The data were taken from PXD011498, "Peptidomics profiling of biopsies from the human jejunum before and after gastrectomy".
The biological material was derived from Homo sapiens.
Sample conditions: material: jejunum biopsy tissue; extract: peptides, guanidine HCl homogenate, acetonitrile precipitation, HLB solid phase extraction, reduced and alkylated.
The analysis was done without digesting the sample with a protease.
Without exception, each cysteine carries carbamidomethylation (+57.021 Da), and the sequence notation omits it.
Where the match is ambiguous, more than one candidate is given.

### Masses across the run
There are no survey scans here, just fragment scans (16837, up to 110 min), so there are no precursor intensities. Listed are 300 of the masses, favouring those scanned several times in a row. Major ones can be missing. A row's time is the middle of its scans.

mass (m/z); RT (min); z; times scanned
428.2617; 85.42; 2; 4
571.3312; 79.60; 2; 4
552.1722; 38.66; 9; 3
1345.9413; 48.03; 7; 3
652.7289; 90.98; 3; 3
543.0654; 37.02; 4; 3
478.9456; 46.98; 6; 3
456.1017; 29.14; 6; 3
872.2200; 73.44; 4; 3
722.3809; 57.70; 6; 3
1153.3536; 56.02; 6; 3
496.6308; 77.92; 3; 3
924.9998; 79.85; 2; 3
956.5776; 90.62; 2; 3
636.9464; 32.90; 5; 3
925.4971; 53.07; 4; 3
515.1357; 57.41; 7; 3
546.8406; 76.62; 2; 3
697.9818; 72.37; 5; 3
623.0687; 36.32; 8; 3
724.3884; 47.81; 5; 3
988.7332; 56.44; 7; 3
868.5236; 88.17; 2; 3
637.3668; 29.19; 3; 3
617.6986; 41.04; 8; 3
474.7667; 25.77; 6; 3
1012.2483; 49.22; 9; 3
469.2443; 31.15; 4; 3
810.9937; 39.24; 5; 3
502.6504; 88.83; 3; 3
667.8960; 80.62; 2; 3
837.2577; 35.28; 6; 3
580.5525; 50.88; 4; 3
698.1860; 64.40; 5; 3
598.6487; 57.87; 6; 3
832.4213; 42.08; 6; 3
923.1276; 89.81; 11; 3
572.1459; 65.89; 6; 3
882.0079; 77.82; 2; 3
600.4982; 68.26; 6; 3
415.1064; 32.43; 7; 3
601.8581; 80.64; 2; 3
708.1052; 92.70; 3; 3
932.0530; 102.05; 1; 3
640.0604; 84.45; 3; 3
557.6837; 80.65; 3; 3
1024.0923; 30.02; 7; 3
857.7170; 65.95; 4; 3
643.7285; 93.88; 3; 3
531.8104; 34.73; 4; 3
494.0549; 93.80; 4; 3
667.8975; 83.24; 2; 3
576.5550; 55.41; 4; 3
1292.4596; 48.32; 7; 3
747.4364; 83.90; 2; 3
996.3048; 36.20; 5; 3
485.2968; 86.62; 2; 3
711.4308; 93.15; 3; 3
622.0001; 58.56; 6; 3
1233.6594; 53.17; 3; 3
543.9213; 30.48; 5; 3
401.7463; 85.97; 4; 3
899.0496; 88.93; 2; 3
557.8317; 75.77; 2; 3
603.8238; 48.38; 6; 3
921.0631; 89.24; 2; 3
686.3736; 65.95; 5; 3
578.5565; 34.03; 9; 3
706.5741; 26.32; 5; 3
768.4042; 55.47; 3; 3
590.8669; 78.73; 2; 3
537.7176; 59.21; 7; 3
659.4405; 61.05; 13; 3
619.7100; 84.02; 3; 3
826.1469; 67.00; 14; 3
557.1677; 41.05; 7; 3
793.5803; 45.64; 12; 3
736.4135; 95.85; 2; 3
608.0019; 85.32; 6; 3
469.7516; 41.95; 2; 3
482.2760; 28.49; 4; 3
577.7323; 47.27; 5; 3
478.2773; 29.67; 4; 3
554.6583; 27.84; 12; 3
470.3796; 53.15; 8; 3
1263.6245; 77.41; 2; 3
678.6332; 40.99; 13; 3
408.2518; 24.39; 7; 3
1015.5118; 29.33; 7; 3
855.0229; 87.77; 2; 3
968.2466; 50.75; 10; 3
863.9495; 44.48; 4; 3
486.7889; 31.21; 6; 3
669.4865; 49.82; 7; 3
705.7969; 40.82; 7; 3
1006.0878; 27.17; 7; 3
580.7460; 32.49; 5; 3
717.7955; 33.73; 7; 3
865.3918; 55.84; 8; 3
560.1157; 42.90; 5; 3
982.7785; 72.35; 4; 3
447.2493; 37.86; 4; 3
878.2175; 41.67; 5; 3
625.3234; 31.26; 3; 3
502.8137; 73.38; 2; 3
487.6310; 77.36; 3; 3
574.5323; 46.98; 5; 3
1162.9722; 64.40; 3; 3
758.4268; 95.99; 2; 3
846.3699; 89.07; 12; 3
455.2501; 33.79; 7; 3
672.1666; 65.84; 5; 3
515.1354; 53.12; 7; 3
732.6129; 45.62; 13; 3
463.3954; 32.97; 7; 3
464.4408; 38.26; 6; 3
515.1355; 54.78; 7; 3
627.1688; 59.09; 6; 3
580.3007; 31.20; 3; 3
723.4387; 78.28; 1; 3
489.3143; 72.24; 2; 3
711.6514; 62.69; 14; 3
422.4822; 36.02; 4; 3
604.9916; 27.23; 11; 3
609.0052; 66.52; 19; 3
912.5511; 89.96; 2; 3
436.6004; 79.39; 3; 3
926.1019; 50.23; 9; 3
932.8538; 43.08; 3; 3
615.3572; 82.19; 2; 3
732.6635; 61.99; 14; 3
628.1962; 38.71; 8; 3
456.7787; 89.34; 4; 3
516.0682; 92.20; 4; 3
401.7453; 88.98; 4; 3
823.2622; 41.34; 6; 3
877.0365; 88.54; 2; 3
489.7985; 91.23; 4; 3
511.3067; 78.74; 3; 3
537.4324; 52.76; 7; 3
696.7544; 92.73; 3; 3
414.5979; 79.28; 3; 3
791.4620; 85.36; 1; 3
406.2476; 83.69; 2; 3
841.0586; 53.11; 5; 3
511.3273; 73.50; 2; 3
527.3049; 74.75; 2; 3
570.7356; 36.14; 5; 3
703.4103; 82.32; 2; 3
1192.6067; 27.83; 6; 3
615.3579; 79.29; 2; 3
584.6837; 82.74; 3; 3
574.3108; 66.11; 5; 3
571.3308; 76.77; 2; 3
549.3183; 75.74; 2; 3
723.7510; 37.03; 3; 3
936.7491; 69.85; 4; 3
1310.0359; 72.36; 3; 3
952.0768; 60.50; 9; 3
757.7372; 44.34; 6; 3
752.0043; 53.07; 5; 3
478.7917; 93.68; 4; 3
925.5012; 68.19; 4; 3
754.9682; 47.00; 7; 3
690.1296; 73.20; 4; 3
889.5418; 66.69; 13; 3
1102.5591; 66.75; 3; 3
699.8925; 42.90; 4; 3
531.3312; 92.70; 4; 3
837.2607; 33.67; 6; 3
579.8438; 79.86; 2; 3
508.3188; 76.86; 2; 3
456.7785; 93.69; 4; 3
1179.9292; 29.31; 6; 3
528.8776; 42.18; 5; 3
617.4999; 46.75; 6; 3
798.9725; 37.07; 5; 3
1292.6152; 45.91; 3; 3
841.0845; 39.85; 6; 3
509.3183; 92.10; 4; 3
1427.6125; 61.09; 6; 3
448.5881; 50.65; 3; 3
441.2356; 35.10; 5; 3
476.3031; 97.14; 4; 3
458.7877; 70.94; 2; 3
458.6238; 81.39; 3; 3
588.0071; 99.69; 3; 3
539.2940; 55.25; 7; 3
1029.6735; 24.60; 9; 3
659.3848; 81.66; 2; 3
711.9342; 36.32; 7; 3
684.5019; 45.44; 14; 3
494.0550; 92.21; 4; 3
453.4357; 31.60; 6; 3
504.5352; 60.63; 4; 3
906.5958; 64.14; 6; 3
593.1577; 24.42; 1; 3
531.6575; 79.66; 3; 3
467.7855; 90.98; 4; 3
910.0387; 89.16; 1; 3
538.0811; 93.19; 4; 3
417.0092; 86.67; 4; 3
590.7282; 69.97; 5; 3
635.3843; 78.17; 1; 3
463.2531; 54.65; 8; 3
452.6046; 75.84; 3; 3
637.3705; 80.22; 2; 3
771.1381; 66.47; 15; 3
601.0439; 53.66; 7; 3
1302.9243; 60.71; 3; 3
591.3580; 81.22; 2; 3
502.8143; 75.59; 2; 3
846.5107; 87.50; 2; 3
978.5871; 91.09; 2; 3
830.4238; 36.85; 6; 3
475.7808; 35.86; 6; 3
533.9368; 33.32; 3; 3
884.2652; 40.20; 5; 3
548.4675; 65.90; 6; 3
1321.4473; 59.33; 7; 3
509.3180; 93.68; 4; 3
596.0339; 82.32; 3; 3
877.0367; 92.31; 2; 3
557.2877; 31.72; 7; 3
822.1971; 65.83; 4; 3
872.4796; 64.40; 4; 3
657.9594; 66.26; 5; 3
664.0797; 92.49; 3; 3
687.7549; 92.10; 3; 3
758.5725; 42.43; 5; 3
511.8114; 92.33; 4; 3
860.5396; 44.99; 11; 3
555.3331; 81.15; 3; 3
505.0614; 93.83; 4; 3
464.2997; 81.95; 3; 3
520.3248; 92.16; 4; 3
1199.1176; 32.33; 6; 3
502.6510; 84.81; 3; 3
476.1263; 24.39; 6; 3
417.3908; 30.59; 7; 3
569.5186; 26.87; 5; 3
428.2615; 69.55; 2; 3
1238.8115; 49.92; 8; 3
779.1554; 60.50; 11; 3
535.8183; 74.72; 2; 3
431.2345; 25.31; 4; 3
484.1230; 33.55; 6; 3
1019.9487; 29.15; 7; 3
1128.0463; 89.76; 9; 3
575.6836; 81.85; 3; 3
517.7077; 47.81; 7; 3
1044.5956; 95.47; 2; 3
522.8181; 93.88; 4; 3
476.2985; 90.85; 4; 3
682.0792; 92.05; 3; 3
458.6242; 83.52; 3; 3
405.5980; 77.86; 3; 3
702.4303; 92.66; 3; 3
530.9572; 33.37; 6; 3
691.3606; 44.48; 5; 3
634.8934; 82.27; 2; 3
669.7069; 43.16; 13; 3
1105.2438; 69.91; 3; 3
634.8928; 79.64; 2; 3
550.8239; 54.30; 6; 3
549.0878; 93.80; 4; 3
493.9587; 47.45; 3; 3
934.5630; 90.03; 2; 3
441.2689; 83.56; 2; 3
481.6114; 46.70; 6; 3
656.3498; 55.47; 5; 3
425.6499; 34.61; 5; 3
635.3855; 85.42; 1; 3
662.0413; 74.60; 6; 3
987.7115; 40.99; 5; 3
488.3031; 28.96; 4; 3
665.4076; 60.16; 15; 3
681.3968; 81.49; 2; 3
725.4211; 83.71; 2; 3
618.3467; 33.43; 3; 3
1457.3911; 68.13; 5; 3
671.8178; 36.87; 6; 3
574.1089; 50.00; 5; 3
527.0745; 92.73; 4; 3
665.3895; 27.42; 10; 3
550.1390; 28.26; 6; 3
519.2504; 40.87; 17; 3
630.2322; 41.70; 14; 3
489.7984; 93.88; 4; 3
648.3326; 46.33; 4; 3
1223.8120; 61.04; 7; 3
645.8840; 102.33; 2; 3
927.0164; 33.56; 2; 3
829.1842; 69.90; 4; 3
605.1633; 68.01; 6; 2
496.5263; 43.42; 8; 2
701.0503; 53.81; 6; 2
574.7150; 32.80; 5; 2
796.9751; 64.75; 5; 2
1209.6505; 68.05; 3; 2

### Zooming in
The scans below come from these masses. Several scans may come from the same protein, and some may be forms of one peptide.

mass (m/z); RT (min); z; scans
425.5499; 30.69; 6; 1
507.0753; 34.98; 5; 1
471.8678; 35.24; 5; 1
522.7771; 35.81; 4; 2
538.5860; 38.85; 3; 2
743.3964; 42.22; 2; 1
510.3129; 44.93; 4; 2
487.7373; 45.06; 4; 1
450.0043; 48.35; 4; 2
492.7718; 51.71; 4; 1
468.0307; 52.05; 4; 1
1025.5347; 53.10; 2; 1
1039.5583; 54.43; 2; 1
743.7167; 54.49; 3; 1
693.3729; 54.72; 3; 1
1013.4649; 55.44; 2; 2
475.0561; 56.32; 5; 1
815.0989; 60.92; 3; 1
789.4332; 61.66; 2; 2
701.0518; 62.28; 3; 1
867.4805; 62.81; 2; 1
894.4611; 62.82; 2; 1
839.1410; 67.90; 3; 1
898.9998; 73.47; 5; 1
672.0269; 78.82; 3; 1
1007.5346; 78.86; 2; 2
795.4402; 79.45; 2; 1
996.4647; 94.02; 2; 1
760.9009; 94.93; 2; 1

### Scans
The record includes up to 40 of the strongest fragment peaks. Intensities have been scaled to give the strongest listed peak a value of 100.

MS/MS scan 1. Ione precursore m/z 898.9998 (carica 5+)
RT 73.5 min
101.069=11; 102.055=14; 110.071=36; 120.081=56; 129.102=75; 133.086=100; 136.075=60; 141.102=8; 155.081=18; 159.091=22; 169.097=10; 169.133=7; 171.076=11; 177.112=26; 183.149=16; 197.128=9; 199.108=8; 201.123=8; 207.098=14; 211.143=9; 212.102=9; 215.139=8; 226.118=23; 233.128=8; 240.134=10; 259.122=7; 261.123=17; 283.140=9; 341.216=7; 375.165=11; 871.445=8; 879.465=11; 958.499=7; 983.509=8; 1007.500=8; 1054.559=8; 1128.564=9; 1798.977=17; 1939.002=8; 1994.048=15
Identified fragments: nothing assigned
Call: no confident match

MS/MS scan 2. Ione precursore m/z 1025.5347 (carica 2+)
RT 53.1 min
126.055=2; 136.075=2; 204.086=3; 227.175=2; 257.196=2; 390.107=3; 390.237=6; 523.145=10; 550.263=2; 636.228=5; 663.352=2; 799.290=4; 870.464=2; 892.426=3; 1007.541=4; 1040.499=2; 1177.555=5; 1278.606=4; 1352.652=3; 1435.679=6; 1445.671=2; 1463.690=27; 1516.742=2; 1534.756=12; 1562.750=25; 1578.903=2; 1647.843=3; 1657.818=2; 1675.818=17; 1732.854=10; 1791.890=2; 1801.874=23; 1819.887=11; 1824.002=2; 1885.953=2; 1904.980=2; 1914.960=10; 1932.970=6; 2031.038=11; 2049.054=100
Identified fragments:
1040.499 → b10
1177.555 → b11
1278.606 → b12
1435.679 → a14
1445.671 → b14-H2O
1463.690 → b14
1534.756 → a15
1562.750 → b15
1578.903 → y15
1647.843 → a16
1657.818 → b16-H2O
1675.818 → b16
1732.854 → b17
1791.890 → a18
1801.874 → b18-H2O
1819.887 → b18
1824.002 → y18
1904.980 → a19
1914.960 → b19-H2O
1932.970 → b19
Call: [Gln->pyro-Glu]-QDSASPIRTTHTGQVLGSLV (almost certain, 99%)
From: Cocaine esterase (CES2, O00748)

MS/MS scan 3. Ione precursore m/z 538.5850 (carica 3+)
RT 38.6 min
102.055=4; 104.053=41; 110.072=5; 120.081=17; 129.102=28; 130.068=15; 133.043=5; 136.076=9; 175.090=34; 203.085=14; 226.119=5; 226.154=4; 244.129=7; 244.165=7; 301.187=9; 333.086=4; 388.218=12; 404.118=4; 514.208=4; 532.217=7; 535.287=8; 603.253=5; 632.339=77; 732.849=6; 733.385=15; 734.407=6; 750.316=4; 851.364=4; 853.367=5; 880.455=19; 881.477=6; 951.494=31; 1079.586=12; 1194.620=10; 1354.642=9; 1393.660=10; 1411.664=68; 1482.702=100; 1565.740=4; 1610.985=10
Identified fragments:
104.053 → immonium M
120.081 → immonium F
129.102 → y1-H2O
133.043 → immonium C(cam)
175.090 → a2
203.085 → b2
226.154 → y2-H2O
244.129 → DK internal
244.165 → y2
301.187 → y3
333.086 → GCD internal
388.218 → y4
535.287 → y5
632.339 → y6
732.849 → y14-H2O++
733.385 → y7
880.455 → y8
951.494 → y9
1079.586 → y10
1194.620 → y11
1354.642 → y12
1393.660 → y13-H2O
1411.664 → y13
1482.702 → y14
Call: MAGCDKAFTPFSGPK (almost certain, 99%)
From: Xaa-Pro dipeptidase (PEPD, P12955)

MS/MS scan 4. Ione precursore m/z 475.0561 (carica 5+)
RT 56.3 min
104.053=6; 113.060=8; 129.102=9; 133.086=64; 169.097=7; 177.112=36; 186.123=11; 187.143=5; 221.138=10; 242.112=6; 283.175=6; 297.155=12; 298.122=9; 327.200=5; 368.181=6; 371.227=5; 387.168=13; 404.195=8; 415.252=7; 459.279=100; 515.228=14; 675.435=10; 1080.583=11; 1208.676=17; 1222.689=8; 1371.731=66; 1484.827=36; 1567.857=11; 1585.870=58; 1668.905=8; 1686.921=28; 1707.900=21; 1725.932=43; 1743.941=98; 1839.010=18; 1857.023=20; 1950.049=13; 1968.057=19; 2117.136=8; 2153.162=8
Identified fragments:
104.053 → immonium M
169.097 → PA internal
297.155 → PAQ internal
298.122 → b3-H2O
387.168 → b4
515.228 → b5
675.435 → y5
1080.583 → y8
1208.676 → y9
1371.731 → y10
1484.827 → y11
1567.857 → y12-H2O
1585.870 → y12
1668.905 → y13-H2O
1686.921 → y13
1725.932 → y14-H2O
1743.941 → y14
1839.010 → y15-H2O
1857.023 → y15
1968.057 → y16-NH3
2153.162 → y18
Call: MSPAQLGTTIYKEFEKRKML (almost certain, 99%)
From: Succinate--CoA ligase [ADP/GDP-forming] subunit alpha, mitochondrial (SUCLG1, P53597)

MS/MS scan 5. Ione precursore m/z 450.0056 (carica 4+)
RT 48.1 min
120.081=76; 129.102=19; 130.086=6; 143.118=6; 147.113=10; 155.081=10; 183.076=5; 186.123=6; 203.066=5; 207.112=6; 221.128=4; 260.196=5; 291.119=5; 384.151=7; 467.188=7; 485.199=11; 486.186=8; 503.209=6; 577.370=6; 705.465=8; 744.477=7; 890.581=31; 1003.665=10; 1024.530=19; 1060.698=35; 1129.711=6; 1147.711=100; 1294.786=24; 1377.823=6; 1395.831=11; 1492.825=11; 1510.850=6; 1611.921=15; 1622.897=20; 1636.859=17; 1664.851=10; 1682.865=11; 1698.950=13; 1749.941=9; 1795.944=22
Identified fragments:
120.081 → immonium F
129.102 → y1-H2O
130.086 → y1-NH3
147.113 → y1
183.076 → b2-NH3
186.123 → GK internal
203.066 → SD internal
260.196 → y2
384.151 → b4-H2O
485.199 → b5-H2O
486.186 → b5-NH3
503.209 → b5
577.370 → y5
705.465 → y6
890.581 → y8
1003.665 → y9
1129.711 → y11-H2O
1147.711 → y11
1294.786 → y12
1377.823 → y13-H2O
1395.831 → y13
1510.850 → y14
Call: QASDTFSGIGKKFGLLK (highly likely, 90%)
From: Adipogenesis regulatory factor (ADIRF, Q15847)

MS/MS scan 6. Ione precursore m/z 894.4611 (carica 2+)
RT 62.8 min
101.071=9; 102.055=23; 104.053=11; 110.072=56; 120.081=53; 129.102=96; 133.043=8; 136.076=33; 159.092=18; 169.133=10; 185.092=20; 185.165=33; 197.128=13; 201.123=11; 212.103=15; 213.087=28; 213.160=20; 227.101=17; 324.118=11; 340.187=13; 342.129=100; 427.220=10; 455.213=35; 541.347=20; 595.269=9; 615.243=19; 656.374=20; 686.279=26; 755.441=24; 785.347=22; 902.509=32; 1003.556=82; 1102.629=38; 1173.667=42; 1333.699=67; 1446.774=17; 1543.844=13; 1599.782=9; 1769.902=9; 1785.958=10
Identified fragments:
102.055 → immonium E
120.081 → immonium F
133.043 → immonium C(cam)
169.133 → PV-CO internal
185.092 → a2
185.165 → VI-CO internal
197.128 → PV internal
201.123 → VT internal
213.087 → b2
213.160 → VI internal
227.101 → PE internal
324.118 → b3-H2O
340.187 → PEL internal
342.129 → b3
427.220 → a4
455.213 → b4
541.347 → y5
615.243 → b5
656.374 → y6
686.279 → b6
755.441 → y7
785.347 → b7
902.509 → y8
1003.556 → y9
1102.629 → y10
1173.667 → y11
1333.699 → y12
1446.774 → y13
1599.782 → b14
Call: DPELCAVTFVDRPVIG (highly likely, 90%)
From: Beta-galactosidase (GLB1, P16278)

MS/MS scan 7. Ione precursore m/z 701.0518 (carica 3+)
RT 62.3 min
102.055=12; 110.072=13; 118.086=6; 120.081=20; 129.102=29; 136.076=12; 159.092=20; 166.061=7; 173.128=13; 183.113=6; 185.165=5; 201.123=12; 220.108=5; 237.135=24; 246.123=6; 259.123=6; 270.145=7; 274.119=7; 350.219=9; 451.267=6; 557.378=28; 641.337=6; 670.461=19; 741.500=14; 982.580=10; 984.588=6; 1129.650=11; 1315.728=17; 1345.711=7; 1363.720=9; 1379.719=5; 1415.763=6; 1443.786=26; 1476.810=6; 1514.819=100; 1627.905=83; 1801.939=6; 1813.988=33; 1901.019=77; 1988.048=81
Identified fragments:
118.086 → y1
120.081 → immonium F
159.092 → immonium W
173.128 → a2
183.113 → b2-H2O
201.123 → b2
246.123 → SW-CO internal
270.145 → b3-H2O
274.119 → SW internal
982.580 → y9
1129.650 → y10
1315.728 → y11
1443.786 → y12
1514.819 → y13
1627.905 → y14
1813.988 → y15
1901.019 → y16
1988.048 → y17
Call: ISSWLAQWFPRTPARSVV (almost certain, 99%)
From: CDGSH iron-sulfur domain-containing protein 3, mitochondrial (CISD3, P0C7P0)

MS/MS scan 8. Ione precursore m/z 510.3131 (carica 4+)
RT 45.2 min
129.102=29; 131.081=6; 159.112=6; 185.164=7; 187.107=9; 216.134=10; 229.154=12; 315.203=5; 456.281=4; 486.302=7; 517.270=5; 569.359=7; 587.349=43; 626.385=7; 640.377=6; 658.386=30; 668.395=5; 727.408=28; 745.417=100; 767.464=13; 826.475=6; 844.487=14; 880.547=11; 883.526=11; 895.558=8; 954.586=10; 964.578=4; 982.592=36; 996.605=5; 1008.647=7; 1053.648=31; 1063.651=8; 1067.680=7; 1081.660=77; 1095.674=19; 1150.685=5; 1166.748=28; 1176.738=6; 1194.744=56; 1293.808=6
Identified fragments:
159.112 → a2
187.107 → b2
216.134 → SK internal
229.154 → y2
315.203 → b3
456.281 → KEVV internal
486.302 → y4
587.349 → y5
626.385 → b6
640.377 → y6-H2O
658.386 → y6
668.395 → PTLKEV internal
727.408 → y7-H2O
745.417 → y7
826.475 → y8-H2O
844.487 → y8
883.526 → b8
964.578 → b9-H2O
982.592 → b9
1063.651 → b10-H2O
1081.660 → b10
1166.748 → a11
1176.738 → b11-H2O
1194.744 → b11
1293.808 → b12
Call: VSKPTLKEVVIVSATRTPI (almost certain, 99%)
From: Acetyl-CoA acetyltransferase, mitochondrial (ACAT1, P24752)

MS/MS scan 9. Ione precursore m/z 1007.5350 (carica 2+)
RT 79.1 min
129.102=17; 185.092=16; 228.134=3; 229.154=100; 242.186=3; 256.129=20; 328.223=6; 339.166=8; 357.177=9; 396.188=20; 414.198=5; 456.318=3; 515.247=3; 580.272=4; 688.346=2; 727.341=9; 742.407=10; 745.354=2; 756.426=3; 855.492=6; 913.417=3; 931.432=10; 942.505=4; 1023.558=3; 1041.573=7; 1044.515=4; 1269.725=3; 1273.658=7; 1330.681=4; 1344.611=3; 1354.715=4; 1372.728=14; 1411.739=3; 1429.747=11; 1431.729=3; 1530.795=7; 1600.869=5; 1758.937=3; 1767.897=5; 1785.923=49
Identified fragments:
185.092 → b2
228.134 → a3
229.154 → y2
242.186 → LK internal
256.129 → b3
328.223 → y3
339.166 → b4-H2O
357.177 → b4
396.188 → b5-H2O
414.198 → b5
456.318 → y4
580.272 → b7-H2O
688.346 → PSFWLG internal
727.341 → b8-H2O
745.354 → b8
913.417 → b9-H2O
931.432 → b9
942.505 → y18-NH3++
1044.515 → b10
1269.725 → y11
1344.611 → b13
1600.869 → y14
1758.937 → y16
1767.897 → b17-H2O
1785.923 → b17
Call: [Acetyl]-AAATGPSFWLGNETLKVPL (almost certain, 99%)
From: Xaa-Pro dipeptidase (PEPD, P12955)

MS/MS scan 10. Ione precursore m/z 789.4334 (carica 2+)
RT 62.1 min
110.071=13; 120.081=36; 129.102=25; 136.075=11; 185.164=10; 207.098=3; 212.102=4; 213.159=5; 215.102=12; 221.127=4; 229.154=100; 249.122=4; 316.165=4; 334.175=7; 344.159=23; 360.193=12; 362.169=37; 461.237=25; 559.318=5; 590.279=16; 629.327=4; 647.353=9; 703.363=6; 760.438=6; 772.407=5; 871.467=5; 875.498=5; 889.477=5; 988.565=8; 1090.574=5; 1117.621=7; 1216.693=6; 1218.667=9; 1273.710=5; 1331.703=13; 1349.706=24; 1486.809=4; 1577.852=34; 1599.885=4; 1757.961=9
Identified fragments:
120.081 → immonium F
215.102 → b2
221.127 → TF-CO internal
229.154 → y2
249.122 → TF internal
334.175 → a3
344.159 → b3-H2O
360.193 → y3
362.169 → b3
461.237 → b4
590.279 → b5
703.363 → b6
875.498 → y8
1090.574 → b10
1117.621 → y10
1216.693 → y11
1218.667 → b11
1331.703 → b12-H2O
1349.706 → b12
1577.852 → precursor
Call: [Acetyl]-ATFVELSTKAKMPI (almost certain, 99%)
From: Aldo-keto reductase family 1 member B10 (AKR1B10, O60218) (or a close relative)

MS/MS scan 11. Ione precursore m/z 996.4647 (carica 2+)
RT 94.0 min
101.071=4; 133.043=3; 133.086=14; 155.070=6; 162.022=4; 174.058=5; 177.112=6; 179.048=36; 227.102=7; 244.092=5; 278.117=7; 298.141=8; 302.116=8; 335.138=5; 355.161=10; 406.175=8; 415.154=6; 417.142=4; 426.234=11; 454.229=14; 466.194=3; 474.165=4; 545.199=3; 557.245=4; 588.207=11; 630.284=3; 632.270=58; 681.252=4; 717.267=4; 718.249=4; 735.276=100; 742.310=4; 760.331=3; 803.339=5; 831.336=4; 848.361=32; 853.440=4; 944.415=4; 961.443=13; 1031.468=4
Identified fragments:
101.071 → immonium Q
133.043 → immonium C(cam)
174.058 → b1
179.048 → y1
227.102 → PE internal
244.092 → QD internal
278.117 → y2
298.141 → PEA internal
302.116 → b2
335.138 → y3
355.161 → QPE internal
406.175 → y4
415.154 → QDGN internal
417.142 → b3
454.229 → PEAGV internal
474.165 → b4
588.207 → b5
632.270 → y6
717.267 → b6-H2O
718.249 → b6-NH3
735.276 → b6
760.331 → y7
831.336 → b7-NH3
848.361 → b7
944.415 → b8-NH3
961.443 → b8
Call: [Acetyl]-MQDGNFLLSALQPEAGVC (almost certain, 99%)
From: Plakophilin-3 (PKP3, Q9Y446)

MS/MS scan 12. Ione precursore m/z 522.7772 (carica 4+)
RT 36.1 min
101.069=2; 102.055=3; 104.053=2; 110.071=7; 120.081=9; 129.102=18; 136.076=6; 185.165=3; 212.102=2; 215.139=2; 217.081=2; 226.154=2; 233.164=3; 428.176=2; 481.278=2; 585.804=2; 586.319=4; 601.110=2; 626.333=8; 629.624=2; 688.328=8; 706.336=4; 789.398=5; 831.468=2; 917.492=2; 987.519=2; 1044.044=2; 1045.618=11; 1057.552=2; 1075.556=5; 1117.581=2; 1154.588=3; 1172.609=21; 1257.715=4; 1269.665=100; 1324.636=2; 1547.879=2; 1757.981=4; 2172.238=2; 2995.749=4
Identified fragments:
101.069 → immonium Q
102.055 → immonium E
110.071 → immonium H
120.081 → immonium F
136.076 → immonium Y
215.139 → TI internal
217.081 → SE internal
233.164 → a2
626.333 → y6
688.328 → b6-H2O
706.336 → b6
789.398 → y7
917.492 → y8
1057.552 → y10-H2O
1075.556 → y10
1172.609 → y11
1269.665 → y12
Call: IFSEQTIPPSAKYGGRHTV (highly likely, 90%)
From: Isocitrate dehydrogenase [NAD] subunit gamma, mitochondrial (IDH3G, P51553)

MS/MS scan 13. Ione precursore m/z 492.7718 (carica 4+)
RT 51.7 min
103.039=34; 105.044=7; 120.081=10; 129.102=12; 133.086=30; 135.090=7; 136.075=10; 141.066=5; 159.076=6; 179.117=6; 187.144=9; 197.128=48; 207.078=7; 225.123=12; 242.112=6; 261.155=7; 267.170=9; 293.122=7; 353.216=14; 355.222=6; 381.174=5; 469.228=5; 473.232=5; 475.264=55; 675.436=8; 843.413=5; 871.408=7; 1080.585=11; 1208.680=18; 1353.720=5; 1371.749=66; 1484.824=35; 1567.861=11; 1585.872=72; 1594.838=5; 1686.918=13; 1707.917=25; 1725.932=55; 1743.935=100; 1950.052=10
Compared with scan 4, the neutral mass is about 403.19 Da lighter. The peaks in common include that scan's y5, y8, y9, y10, y11, y12, y13 and y14.
Identified fragments:
120.081 → immonium F
136.075 → immonium Y
141.066 → GT-H2O internal
159.076 → GT internal
197.128 → a2
225.123 → b2
675.436 → y5
1080.585 → y8
1208.680 → y9
1353.720 → y10-H2O
1371.749 → y10
1484.824 → y11
1567.861 → y12-H2O
1585.872 → y12
1686.918 → y13
1725.932 → y14-H2O
1743.935 → y14
Call: [Gln->pyro-Glu]-QLGTTIYKEFEKRKML (almost certain, 99%)
From: Succinate--CoA ligase [ADP/GDP-forming] subunit alpha, mitochondrial (SUCLG1, P53597)

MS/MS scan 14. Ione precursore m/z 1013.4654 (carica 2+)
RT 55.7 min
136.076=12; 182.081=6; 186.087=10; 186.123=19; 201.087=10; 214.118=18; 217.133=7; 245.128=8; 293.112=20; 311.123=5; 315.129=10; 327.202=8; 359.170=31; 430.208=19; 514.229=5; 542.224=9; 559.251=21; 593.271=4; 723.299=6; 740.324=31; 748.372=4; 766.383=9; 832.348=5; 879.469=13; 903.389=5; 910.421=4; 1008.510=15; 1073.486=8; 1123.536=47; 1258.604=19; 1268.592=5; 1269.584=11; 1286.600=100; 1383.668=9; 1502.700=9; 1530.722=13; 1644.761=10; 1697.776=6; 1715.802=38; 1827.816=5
Identified fragments:
136.076 → immonium Y
182.081 → y1
186.087 → NA internal
186.123 → a2
201.087 → AE internal
214.118 → b2
217.133 → PF-CO internal
245.128 → PF internal
293.112 → y2-H2O
311.123 → y2
315.129 → NAE internal
327.202 → b3
359.170 → PFN internal
430.208 → PFNA internal
559.251 → PFNAE internal
723.299 → y6-NH3
740.324 → y6
748.372 → b7-H2O
766.383 → b7
879.469 → b8
903.389 → y7
1008.510 → b9
1123.536 → b10
1258.604 → a11
1268.592 → b11-H2O
1269.584 → b11-NH3
1286.600 → b11
1530.722 → b13
1644.761 → b14
1697.776 → b15-H2O
1715.802 → b15
1827.816 → b16-NH3
Call: NVLQSSHLEDYPFNAEY (almost certain, 99%)
From: Aldo-keto reductase family 1 member B10 (AKR1B10, O60218)

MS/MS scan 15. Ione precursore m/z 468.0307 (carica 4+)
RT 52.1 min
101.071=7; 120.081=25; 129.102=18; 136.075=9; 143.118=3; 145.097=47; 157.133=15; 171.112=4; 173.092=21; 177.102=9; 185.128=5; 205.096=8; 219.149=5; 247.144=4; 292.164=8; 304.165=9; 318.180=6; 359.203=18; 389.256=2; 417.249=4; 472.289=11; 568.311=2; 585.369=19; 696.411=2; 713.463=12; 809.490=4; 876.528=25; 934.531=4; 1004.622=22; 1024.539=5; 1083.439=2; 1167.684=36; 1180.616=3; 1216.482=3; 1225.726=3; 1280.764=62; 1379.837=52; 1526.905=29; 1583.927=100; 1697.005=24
Identified fragments:
120.081 → immonium F
136.075 → immonium Y
143.118 → LG-CO internal
145.097 → a2
157.133 → AL-CO internal
171.112 → LG internal
173.092 → b2
177.102 → GF-CO internal
185.128 → AL internal
205.096 → GF internal
219.149 → FV-CO internal
247.144 → FV internal
292.164 → YK internal
304.165 → GFV internal
318.180 → LGF internal
359.203 → y3
417.249 → LGFV internal
472.289 → y4
568.311 → LYKY internal
585.369 → y5
713.463 → y6
876.528 → y7
1004.622 → y8
1167.684 → y9
1280.764 → y10
1379.837 → y11
1526.905 → y12
1583.927 → y13
1697.005 → y14
Call: TALGFVLYKYKLLPRS (almost certain, 99%)
From: Amine oxidase [flavin-containing] A (MAOA, P21397)

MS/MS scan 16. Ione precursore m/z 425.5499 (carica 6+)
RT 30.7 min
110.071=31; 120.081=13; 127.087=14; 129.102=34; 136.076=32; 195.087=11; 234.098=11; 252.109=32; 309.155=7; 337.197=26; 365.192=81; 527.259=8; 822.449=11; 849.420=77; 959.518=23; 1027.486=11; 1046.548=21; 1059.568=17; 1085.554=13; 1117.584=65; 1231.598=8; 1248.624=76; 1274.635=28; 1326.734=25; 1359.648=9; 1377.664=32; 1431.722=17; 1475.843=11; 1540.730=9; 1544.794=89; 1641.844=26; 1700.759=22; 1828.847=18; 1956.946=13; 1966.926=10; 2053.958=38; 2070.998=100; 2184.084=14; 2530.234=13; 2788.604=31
Identified fragments:
110.071 → immonium H
136.076 → immonium Y
195.087 → b2
234.098 → b3-H2O
252.109 → b3
337.197 → a4
365.192 → b4
822.449 → y6
959.518 → y7
1027.486 → y16-NH3++
1046.548 → y8
1117.584 → y9
1231.598 → y10-NH3
1248.624 → y10
1274.635 → precursor++
1359.648 → y11-H2O
1377.664 → y11
1540.730 → y12
1700.759 → y13
1828.847 → y14
1956.946 → y15
2053.958 → y16-NH3
2070.998 → y16
2184.084 → y17
Call: HGGLINKKCYEMASHLRRSQY (almost certain, 99%)
From: Profilin-1 (PFN1, P07737)

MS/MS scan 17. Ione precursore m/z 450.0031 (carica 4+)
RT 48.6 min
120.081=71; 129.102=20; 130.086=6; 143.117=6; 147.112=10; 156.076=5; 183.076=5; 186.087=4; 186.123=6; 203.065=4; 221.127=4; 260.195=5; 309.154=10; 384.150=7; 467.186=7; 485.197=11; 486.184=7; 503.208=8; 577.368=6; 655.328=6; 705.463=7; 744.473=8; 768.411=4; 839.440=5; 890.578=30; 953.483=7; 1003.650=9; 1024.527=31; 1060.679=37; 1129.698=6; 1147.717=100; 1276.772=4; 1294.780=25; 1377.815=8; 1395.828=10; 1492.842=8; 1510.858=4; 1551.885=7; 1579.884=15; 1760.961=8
Same precursor as scan 5. Shared peaks include that scan's y2, y5, y6, y8, y11, y12, y13 and y14.
Identified fragments:
120.081 → immonium F
129.102 → y1-H2O
130.086 → y1-NH3
147.112 → y1
183.076 → b2-NH3
186.123 → GK internal
203.065 → SD internal
260.195 → y2
384.150 → b4-H2O
485.197 → b5-H2O
486.184 → b5-NH3
503.208 → b5
577.368 → y5
705.463 → y6
890.578 → y8
1060.679 → y10
1129.698 → y11-H2O
1147.717 → y11
1276.772 → y12-H2O
1294.780 → y12
1377.815 → y13-H2O
1395.828 → y13
1492.842 → y14-H2O
1510.858 → y14
1579.884 → y15-H2O
Call: QASDTFSGIGKKFGLLK (almost certain, 99%)
From: Adipogenesis regulatory factor (ADIRF, Q15847)

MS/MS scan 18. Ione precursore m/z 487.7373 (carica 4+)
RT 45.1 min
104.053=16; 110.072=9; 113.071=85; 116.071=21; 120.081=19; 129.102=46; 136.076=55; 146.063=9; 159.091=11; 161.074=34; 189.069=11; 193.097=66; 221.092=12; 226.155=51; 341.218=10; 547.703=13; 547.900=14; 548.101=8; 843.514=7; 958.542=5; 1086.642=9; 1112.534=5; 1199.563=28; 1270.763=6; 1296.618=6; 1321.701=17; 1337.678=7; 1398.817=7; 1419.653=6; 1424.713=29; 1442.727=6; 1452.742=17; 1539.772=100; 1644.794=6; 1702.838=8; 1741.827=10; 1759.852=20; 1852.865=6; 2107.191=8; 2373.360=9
Identified fragments:
104.053 → immonium M
116.071 → y1
120.081 → immonium F
136.076 → immonium Y
159.091 → immonium W
161.074 → a2
189.069 → b2
193.097 → GY-CO internal
221.092 → GY internal
226.155 → y2-H2O
341.218 → y3
1321.701 → y10
1452.742 → y11
1539.772 → y12
1702.838 → y13
1759.852 → y14
Call: GMGYSMYREFWAKPKP (highly likely, 90%)
From: HIG1 domain family member 1A, mitochondrial (HIGD1A, Q9Y241)

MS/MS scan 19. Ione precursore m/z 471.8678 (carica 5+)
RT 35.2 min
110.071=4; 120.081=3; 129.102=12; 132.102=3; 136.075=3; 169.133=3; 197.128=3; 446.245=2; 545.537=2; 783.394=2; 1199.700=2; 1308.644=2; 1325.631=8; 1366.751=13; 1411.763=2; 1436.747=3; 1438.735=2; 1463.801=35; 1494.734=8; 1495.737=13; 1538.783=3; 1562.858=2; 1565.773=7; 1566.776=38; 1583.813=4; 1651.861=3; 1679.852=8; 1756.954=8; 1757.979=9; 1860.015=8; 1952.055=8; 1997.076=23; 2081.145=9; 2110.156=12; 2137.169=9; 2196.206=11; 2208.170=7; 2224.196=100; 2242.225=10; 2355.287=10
Identified fragments:
110.071 → immonium H
120.081 → immonium F
132.102 → y1
1308.644 → y10-NH3
1860.015 → b15
1952.055 → y15-H2O
1997.076 → b16
2110.156 → b17
2196.206 → a18
2224.196 → b18
2355.287 → precursor
Call: SGKIQKFKLREQMERHLNL (highly likely, 90%)
From: Medium-chain acyl-CoA ligase ACSF2, mitochondrial (ACSF2, Q96CM8)

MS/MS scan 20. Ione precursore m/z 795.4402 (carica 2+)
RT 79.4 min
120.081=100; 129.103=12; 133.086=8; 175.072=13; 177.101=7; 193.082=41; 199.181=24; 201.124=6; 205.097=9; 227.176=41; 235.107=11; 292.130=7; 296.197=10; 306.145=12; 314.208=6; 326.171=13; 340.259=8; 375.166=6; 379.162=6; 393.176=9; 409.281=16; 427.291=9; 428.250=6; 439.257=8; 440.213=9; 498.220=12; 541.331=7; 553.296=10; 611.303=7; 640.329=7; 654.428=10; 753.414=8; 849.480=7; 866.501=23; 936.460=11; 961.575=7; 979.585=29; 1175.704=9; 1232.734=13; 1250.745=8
Identified fragments:
120.081 → immonium F
175.072 → y2-H2O
177.101 → GF-CO internal
193.082 → y2
199.181 → a2
201.124 → LS internal
205.097 → GF internal
227.176 → b2
235.107 → FS internal
292.130 → GFS internal
296.197 → LLS-H2O internal
306.145 → TGF internal
314.208 → LLS internal
326.171 → PDI internal
340.259 → b3
379.162 → y4-H2O
393.176 → TGFS internal
409.281 → b4-H2O
427.291 → b4
428.250 → LSLN internal
439.257 → PDII internal
440.213 → LNPD internal
498.220 → y5
611.303 → y6
654.428 → b6
849.480 → b8-NH3
866.501 → b8
936.460 → y9
961.575 → b9-H2O
979.585 → b9
1175.704 → b11-H2O
1232.734 → b12-H2O
1250.745 → b12
Call: LLLSLNPDIITGFSS (almost certain, 99%)
From: NADH-ubiquinone oxidoreductase chain 4 (MT-ND4, P03905)

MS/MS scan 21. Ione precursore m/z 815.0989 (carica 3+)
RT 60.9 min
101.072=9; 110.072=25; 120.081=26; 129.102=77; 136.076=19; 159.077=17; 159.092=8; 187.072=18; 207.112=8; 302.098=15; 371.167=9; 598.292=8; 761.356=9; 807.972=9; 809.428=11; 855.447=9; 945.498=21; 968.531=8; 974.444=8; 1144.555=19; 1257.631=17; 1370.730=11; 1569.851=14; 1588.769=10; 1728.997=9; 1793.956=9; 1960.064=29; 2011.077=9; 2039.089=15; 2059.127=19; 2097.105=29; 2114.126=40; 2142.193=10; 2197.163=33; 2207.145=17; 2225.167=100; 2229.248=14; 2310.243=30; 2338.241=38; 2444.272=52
Identified fragments:
101.072 → immonium Q
110.072 → immonium H
136.076 → immonium Y
159.077 → a2
187.072 → b2
302.098 → b3
598.292 → y6
761.356 → y7
809.428 → precursor-NH3+++
974.444 → b9
1144.555 → b11
1257.631 → b12
1370.730 → b13
1569.851 → b15
2097.105 → b20
2142.193 → y20
2197.163 → a21
2207.145 → b21-H2O
2225.167 → b21
2310.243 → y22-H2O
2338.241 → b22
Call: DADSSIEKQVALLKALYGHGQIS (almost certain, 99%)
From: Protachykinin-1 (TAC1, P20366)

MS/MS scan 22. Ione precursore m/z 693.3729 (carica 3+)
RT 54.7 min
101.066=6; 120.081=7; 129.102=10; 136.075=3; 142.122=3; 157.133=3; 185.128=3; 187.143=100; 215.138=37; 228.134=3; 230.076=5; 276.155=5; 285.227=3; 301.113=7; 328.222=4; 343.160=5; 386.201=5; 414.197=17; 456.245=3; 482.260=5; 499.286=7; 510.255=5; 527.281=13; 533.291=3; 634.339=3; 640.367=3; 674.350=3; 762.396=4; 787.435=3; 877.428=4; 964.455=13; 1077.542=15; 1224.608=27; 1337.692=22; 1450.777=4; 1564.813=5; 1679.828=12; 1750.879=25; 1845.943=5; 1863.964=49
Identified fragments:
120.081 → immonium F
157.133 → IA-CO internal
185.128 → IA internal
187.143 → a2
215.138 → b2
228.134 → NI internal
230.076 → DN internal
276.155 → y2
301.113 → ADN internal
328.222 → b3
343.160 → DNI internal
414.197 → IADN internal
456.245 → DNII internal
533.291 → y4
634.339 → y5
762.396 → y6
877.428 → y7
964.455 → y8
1077.542 → y9
1224.608 → y10
1337.692 → y11
1450.777 → y12
1564.813 → y13
1750.879 → y15
1845.943 → y16-H2O
1863.964 → y16
Call: TIIADNIIFLSDQTKEKE (almost certain, 99%)
From: Single-stranded DNA-binding protein, mitochondrial (SSBP1, Q04837)

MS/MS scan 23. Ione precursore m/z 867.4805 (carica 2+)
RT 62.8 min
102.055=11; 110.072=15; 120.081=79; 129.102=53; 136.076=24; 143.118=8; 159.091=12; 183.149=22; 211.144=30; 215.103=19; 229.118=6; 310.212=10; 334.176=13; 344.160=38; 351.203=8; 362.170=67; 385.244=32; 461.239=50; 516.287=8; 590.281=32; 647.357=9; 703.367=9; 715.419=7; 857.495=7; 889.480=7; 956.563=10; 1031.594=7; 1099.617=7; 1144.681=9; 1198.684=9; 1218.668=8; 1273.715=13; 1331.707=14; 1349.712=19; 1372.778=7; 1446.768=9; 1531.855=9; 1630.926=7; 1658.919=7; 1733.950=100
Against scan 10, this peptide measures about 156.09 Da heavier. Recurring here: that scan's b2, b3, b4, b5, b6, b11 and b12. Moved by the same mass: scan 10's y2 to 385.244 (y4 here), y3 to 516.287 (y5 here), y8 to 1031.594 (y10 here), y10 to 1273.715 (y12 here), y11 to 1372.778 (y13 here).
Identified fragments:
102.055 → immonium E
120.081 → immonium F
183.149 → PI-CO internal
211.144 → PI internal
215.103 → b2
229.118 → VE internal
310.212 → PIV internal
334.176 → a3
344.160 → b3-H2O
362.170 → b3
385.244 → y4
461.239 → b4
516.287 → y5
590.281 → b5
703.367 → b6
715.419 → y7
1031.594 → y10
1144.681 → y11
1218.668 → b11
1273.715 → y12
1331.707 → b12-H2O
1349.712 → b12
1372.778 → y13
1446.768 → b13
1630.926 → a15
1658.919 → b15
1733.950 → precursor
Call: [Acetyl]-ATFVELSTKAKMPIVG (almost certain, 99%)
From: Aldo-keto reductase family 1 member B10 (AKR1B10, O60218) (or a close relative)

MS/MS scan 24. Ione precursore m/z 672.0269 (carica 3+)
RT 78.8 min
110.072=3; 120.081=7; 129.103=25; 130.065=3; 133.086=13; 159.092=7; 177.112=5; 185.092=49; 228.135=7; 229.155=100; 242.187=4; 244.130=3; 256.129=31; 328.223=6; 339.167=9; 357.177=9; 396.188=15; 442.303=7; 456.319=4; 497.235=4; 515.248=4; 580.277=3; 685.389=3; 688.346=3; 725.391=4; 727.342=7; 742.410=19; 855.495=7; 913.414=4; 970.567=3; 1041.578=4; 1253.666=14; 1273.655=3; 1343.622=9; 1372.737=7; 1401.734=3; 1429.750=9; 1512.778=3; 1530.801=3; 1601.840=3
Same neutral mass as scan 9, at another charge and at about the same time. The peaks in common include that scan's b2, b3, b4, y2, y3 and y4.
Identified fragments:
120.081 → immonium F
159.092 → immonium W
185.092 → b2
228.135 → a3
229.155 → y2
242.187 → LK internal
244.130 → AAT internal
256.129 → b3
328.223 → y3
339.167 → b4-H2O
357.177 → b4
396.188 → b5-H2O
442.303 → TLKV internal
456.319 → y4
580.277 → b7-H2O
688.346 → PSFWLG internal
727.342 → b8-H2O
913.414 → b9-H2O
Call: [Acetyl]-AAATGPSFWLGNETLKVPL (highly likely, 90%)
From: Xaa-Pro dipeptidase (PEPD, P12955)

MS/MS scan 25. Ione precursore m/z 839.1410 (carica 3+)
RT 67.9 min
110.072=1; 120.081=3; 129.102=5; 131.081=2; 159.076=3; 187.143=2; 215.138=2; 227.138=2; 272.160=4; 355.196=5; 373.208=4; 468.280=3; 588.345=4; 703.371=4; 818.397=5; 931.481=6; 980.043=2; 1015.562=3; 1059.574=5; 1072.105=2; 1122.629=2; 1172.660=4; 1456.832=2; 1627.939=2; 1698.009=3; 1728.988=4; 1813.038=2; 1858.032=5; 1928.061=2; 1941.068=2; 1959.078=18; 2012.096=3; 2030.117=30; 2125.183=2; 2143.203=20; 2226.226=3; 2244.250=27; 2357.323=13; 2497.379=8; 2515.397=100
Identified fragments:
131.081 → a2
159.076 → b2
187.143 → LT-CO internal
215.138 → LT internal
272.160 → b3
355.196 → b4-H2O
373.208 → b4
468.280 → b5-H2O
588.345 → y5
703.371 → y6
818.397 → y7
931.481 → y8
980.043 → y17++
1015.562 → y18++
1059.574 → y9
1072.105 → y19++
1122.629 → y20++
1172.660 → y10
1456.832 → b14
1627.939 → y14
1698.009 → b16
1728.988 → y15
1813.038 → b17
1858.032 → y16
1928.061 → b18
1941.068 → y17-H2O
1959.078 → y17
2012.096 → y18-H2O
2030.117 → y18
2125.183 → y19-H2O
2143.203 → y19
2226.226 → y20-H2O
2244.250 → y20
2357.323 → y21
2515.397 → precursor
Call: SALTLATETVRSILKIDDVVNTR (almost certain, 99%)
From: T-complex protein 1 subunit delta (CCT4, P50991)

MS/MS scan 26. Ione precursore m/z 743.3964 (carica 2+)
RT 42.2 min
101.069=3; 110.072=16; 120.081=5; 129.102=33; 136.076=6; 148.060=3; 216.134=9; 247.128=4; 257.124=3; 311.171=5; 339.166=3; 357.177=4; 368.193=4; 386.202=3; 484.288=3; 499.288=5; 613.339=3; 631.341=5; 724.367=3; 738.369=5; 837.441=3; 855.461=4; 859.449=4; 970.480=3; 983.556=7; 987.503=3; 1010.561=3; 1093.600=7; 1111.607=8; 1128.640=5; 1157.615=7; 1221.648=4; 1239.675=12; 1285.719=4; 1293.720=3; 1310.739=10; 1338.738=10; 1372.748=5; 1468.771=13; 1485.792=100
Identified fragments:
148.060 → y1
247.128 → y2
311.171 → b3-H2O
357.177 → y3-H2O
368.193 → b4-H2O
386.202 → b4
484.288 → KQQV internal
499.288 → b5
613.339 → y5-H2O
631.341 → y5
724.367 → b7-H2O
837.441 → b8-H2O
855.461 → b8
859.449 → y7
970.480 → y8-NH3
983.556 → b9
987.503 → y8
1093.600 → b10-H2O
1111.607 → b10
1157.615 → y10
1221.648 → b11-H2O
1239.675 → b11
1285.719 → y11
1310.739 → a12
1338.738 → b12
1372.748 → y12
1485.792 → precursor
Call: [Acetyl]-ASKGLQDLKQQVE (almost certain, 99%)
From: Adipogenesis regulatory factor (ADIRF, Q15847)

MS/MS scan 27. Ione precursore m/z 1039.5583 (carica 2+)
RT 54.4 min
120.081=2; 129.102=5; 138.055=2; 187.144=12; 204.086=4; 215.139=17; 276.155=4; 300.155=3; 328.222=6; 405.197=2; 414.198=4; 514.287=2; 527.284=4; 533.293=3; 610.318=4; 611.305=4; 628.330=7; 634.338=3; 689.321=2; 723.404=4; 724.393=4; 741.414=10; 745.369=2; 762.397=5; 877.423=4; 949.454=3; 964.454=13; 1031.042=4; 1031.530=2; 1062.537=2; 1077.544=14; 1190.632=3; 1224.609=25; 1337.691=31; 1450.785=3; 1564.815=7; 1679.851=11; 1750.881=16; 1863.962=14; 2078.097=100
The same neutral mass as scan 22, in a different charge state and at about the same time. The peaks in common include that scan's y8, y9, y10, y11, y12, y13, y15 and y16.
Identified fragments:
120.081 → immonium F
187.144 → a2
215.139 → b2
276.155 → y2
300.155 → IAD internal
328.222 → b3
405.197 → y3
414.198 → IADN internal
514.287 → b5
533.293 → y4
610.318 → b6-H2O
611.305 → b6-NH3
628.330 → b6
634.338 → y5
723.404 → b7-H2O
724.393 → b7-NH3
741.414 → b7
745.369 → y6-NH3
762.397 → y6
877.423 → y7
964.454 → y8
1031.042 → precursor-NH3++
1077.544 → y9
1224.609 → y10
1337.691 → y11
1450.785 → y12
1564.815 → y13
1679.851 → y14
1750.881 → y15
1863.962 → y16
2078.097 → precursor
Call: TIIADNIIFLSDQTKEKE (almost certain, 99%)
From: Single-stranded DNA-binding protein, mitochondrial (SSBP1, Q04837)

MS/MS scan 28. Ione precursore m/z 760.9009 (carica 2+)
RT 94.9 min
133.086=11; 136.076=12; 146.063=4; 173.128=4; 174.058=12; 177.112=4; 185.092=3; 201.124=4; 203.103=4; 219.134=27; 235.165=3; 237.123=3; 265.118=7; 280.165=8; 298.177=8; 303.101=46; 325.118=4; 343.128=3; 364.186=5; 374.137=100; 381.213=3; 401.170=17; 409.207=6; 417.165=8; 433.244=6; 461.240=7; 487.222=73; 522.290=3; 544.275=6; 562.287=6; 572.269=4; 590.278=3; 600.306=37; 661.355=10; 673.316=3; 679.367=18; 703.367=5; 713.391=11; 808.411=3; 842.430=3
Identified fragments:
136.076 → immonium Y
146.063 → a1
174.058 → b1
185.092 → PS internal
201.124 → y2-H2O
219.134 → y2
237.123 → YT-CO internal
265.118 → YT internal
280.165 → PSL-H2O internal
298.177 → PSL internal
303.101 → b2
364.186 → y3-H2O
374.137 → b3
461.240 → PSLY internal
487.222 → b4
562.287 → PSLYT internal
600.306 → b5
661.355 → y6-H2O
679.367 → y6
713.391 → b6
808.411 → y7
842.430 → b7
Call: [Acetyl]-MEALILEPSLYTV (almost certain, 99%)
From: Coatomer subunit zeta-1 (COPZ1, P61923)

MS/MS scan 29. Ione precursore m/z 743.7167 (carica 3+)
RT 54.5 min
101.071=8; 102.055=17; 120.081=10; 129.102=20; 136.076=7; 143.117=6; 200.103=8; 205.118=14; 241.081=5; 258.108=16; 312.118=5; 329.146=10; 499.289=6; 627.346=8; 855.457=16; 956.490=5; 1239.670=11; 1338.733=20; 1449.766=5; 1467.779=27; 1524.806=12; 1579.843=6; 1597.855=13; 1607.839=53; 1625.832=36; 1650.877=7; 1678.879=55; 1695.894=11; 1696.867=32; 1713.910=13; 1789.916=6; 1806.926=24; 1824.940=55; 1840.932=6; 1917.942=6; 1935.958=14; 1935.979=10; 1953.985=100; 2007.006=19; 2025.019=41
Relative to scan 26, this peptide measures about 743.35 Da heavier. Recurring here: that scan's b5, b8, b11 and b12.
Identified fragments:
101.071 → immonium Q
102.055 → immonium E
200.103 → AQ internal
205.118 → y2
258.108 → QE internal
329.146 → AQE internal
499.289 → b5
627.346 → b6
855.457 → b8
1239.670 → b11
1338.733 → b12
1449.766 → b13-H2O
1467.779 → b13
1524.806 → b14
1597.855 → a15
1607.839 → b15-H2O
1625.832 → b15
1678.879 → b16-H2O
1806.926 → b17-H2O
1824.940 → b17
1935.979 → b18-H2O
1953.985 → b18
2007.006 → b19-H2O
2025.019 → b19
Call: [Acetyl]-ASKGLQDLKQQVEGTAQEAVS (highly likely, 95%)
From: Adipogenesis regulatory factor (ADIRF, Q15847)

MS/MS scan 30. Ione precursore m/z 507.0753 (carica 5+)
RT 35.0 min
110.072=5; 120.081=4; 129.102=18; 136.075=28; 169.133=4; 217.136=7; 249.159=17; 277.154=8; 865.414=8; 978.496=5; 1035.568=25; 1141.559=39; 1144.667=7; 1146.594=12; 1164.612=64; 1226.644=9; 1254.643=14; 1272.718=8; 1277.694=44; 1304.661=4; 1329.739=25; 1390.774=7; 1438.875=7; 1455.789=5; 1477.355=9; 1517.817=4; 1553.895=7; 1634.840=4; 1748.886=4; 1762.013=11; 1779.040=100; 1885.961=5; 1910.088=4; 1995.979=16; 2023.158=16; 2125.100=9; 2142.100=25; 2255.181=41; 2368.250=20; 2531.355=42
Identified fragments:
110.072 → immonium H
136.075 → immonium Y
249.159 → a2
277.154 → b2
1035.568 → y8
1141.559 → b9
1146.594 → y9-H2O
1164.612 → y9
1226.644 → a10
1254.643 → b10
1277.694 → y10
1390.774 → y11
1634.840 → y13
1748.886 → y14
1885.961 → y15
1995.979 → y16-H2O
2142.100 → y17
2255.181 → y18
2368.250 → y19
Call: YLIKQHNEDILEYKRRNGLE (almost certain, 99%)
From: NADH dehydrogenase [ubiquinone] 1 subunit C1, mitochondrial (NDUFC1, O43677)

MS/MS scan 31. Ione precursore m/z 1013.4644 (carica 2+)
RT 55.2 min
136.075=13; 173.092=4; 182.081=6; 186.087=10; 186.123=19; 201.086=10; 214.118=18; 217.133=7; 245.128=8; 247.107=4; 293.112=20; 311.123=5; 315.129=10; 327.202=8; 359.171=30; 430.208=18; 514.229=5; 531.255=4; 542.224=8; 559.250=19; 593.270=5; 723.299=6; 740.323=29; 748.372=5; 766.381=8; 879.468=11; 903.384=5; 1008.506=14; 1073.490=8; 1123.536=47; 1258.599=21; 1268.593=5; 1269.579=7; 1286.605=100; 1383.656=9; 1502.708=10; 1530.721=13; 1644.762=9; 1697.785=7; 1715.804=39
Same precursor as scan 14. Recurring here: scan 14's b11, b13, b14, b15, y1, y2, y6 and y7.
Identified fragments:
136.075 → immonium Y
173.092 → AE-CO internal
182.081 → y1
186.087 → NA internal
186.123 → a2
201.086 → AE internal
214.118 → b2
217.133 → PF-CO internal
245.128 → PF internal
293.112 → y2-H2O
311.123 → y2
315.129 → NAE internal
327.202 → b3
359.171 → PFN internal
430.208 → PFNA internal
559.250 → PFNAE internal
723.299 → y6-NH3
740.323 → y6
748.372 → b7-H2O
766.381 → b7
879.468 → b8
903.384 → y7
1008.506 → b9
1123.536 → b10
1258.599 → a11
1268.593 → b11-H2O
1269.579 → b11-NH3
1286.605 → b11
1383.656 → b12
1530.721 → b13
1644.762 → b14
1697.785 → b15-H2O
1715.804 → b15
Call: NVLQSSHLEDYPFNAEY (almost certain, 99%)
From: Aldo-keto reductase family 1 member B10 (AKR1B10, O60218)

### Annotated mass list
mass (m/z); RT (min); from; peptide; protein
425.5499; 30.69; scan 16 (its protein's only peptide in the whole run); HGGLINKKCYEMASHLRRSQY; PFN1 (rests on one peptide)
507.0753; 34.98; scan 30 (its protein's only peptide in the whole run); YLIKQHNEDILEYKRRNGLE; NDUFC1 (rests on one peptide)
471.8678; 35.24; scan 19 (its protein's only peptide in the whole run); SGKIQKFKLREQMERHLNL; ACSF2 (rests on one peptide)
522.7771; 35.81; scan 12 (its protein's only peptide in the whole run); IFSEQTIPPSAKYGGRHTV; IDH3G (rests on one peptide)
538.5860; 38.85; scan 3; MAGCDKAFTPFSGPK; PEPD
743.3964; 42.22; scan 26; [Acetyl]-ASKGLQDLKQQVE; ADIRF
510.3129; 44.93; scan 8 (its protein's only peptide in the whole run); VSKPTLKEVVIVSATRTPI; ACAT1 (rests on one peptide)
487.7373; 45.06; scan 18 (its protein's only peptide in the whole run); GMGYSMYREFWAKPKP; HIGD1A (rests on one peptide)
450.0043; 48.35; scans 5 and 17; QASDTFSGIGKKFGLLK; ADIRF
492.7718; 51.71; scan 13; [Gln->pyro-Glu]-QLGTTIYKEFEKRKML; SUCLG1
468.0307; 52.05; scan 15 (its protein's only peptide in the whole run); TALGFVLYKYKLLPRS; MAOA (rests on one peptide)
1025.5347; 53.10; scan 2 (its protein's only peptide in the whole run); [Gln->pyro-Glu]-QDSASPIRTTHTGQVLGSLV; CES2 (rests on one peptide)
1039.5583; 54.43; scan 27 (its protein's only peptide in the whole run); TIIADNIIFLSDQTKEKE; SSBP1 (rests on one peptide)
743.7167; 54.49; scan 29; [Acetyl]-ASKGLQDLKQQVEGTAQEAVS; ADIRF
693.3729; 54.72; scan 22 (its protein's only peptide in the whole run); TIIADNIIFLSDQTKEKE; SSBP1 (rests on one peptide)
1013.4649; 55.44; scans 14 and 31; NVLQSSHLEDYPFNAEY; AKR1B10
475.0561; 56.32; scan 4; MSPAQLGTTIYKEFEKRKML; SUCLG1
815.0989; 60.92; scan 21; DADSSIEKQVALLKALYGHGQIS; TAC1
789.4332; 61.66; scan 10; [Acetyl]-ATFVELSTKAKMPI; AKR1B10 (or a close relative)
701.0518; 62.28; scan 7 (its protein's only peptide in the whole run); ISSWLAQWFPRTPARSVV; CISD3 (rests on one peptide)
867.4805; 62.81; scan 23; [Acetyl]-ATFVELSTKAKMPIVG; AKR1B10 (or a close relative)
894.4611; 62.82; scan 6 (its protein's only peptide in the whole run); DPELCAVTFVDRPVIG; GLB1 (rests on one peptide)
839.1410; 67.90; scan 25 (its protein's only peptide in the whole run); SALTLATETVRSILKIDDVVNTR; CCT4 (rests on one peptide)
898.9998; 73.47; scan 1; unknown; -
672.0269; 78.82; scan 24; [Acetyl]-AAATGPSFWLGNETLKVPL; PEPD
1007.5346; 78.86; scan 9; [Acetyl]-AAATGPSFWLGNETLKVPL; PEPD
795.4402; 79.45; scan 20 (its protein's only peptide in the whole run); LLLSLNPDIITGFSS; MT-ND4 (rests on one peptide)
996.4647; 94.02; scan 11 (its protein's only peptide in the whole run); [Acetyl]-MQDGNFLLSALQPEAGVC; PKP3 (rests on one peptide)
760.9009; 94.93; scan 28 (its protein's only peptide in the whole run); [Acetyl]-MEALILEPSLYTV; COPZ1 (rests on one peptide)

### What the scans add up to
- Scans 3, 9 and 24: 2 peptides of Xaa-Pro dipeptidase (PEPD, P12955). These scans cover residues 2-20 and 479-493 of its 493 residues.
- Scans 4 and 13: 2 peptides of Succinate--CoA ligase [ADP/GDP-forming] subunit alpha, mitochondrial (SUCLG1, P53597). These scans cover residues 327-346 of its 346 residues.
- Scans 5, 17, 26 and 29: 3 peptides of Adipogenesis regulatory factor (ADIRF, Q15847). These scans cover residues 2-22 and 60-76 of its 76 residues.
- Scans 10, 14, 23 and 31: 3 peptides of Aldo-keto reductase family 1 member B10 (AKR1B10, O60218). These scans cover residues 2-17 and 300-316 of its 316 residues. 2 of the peptides could also come from a close relative.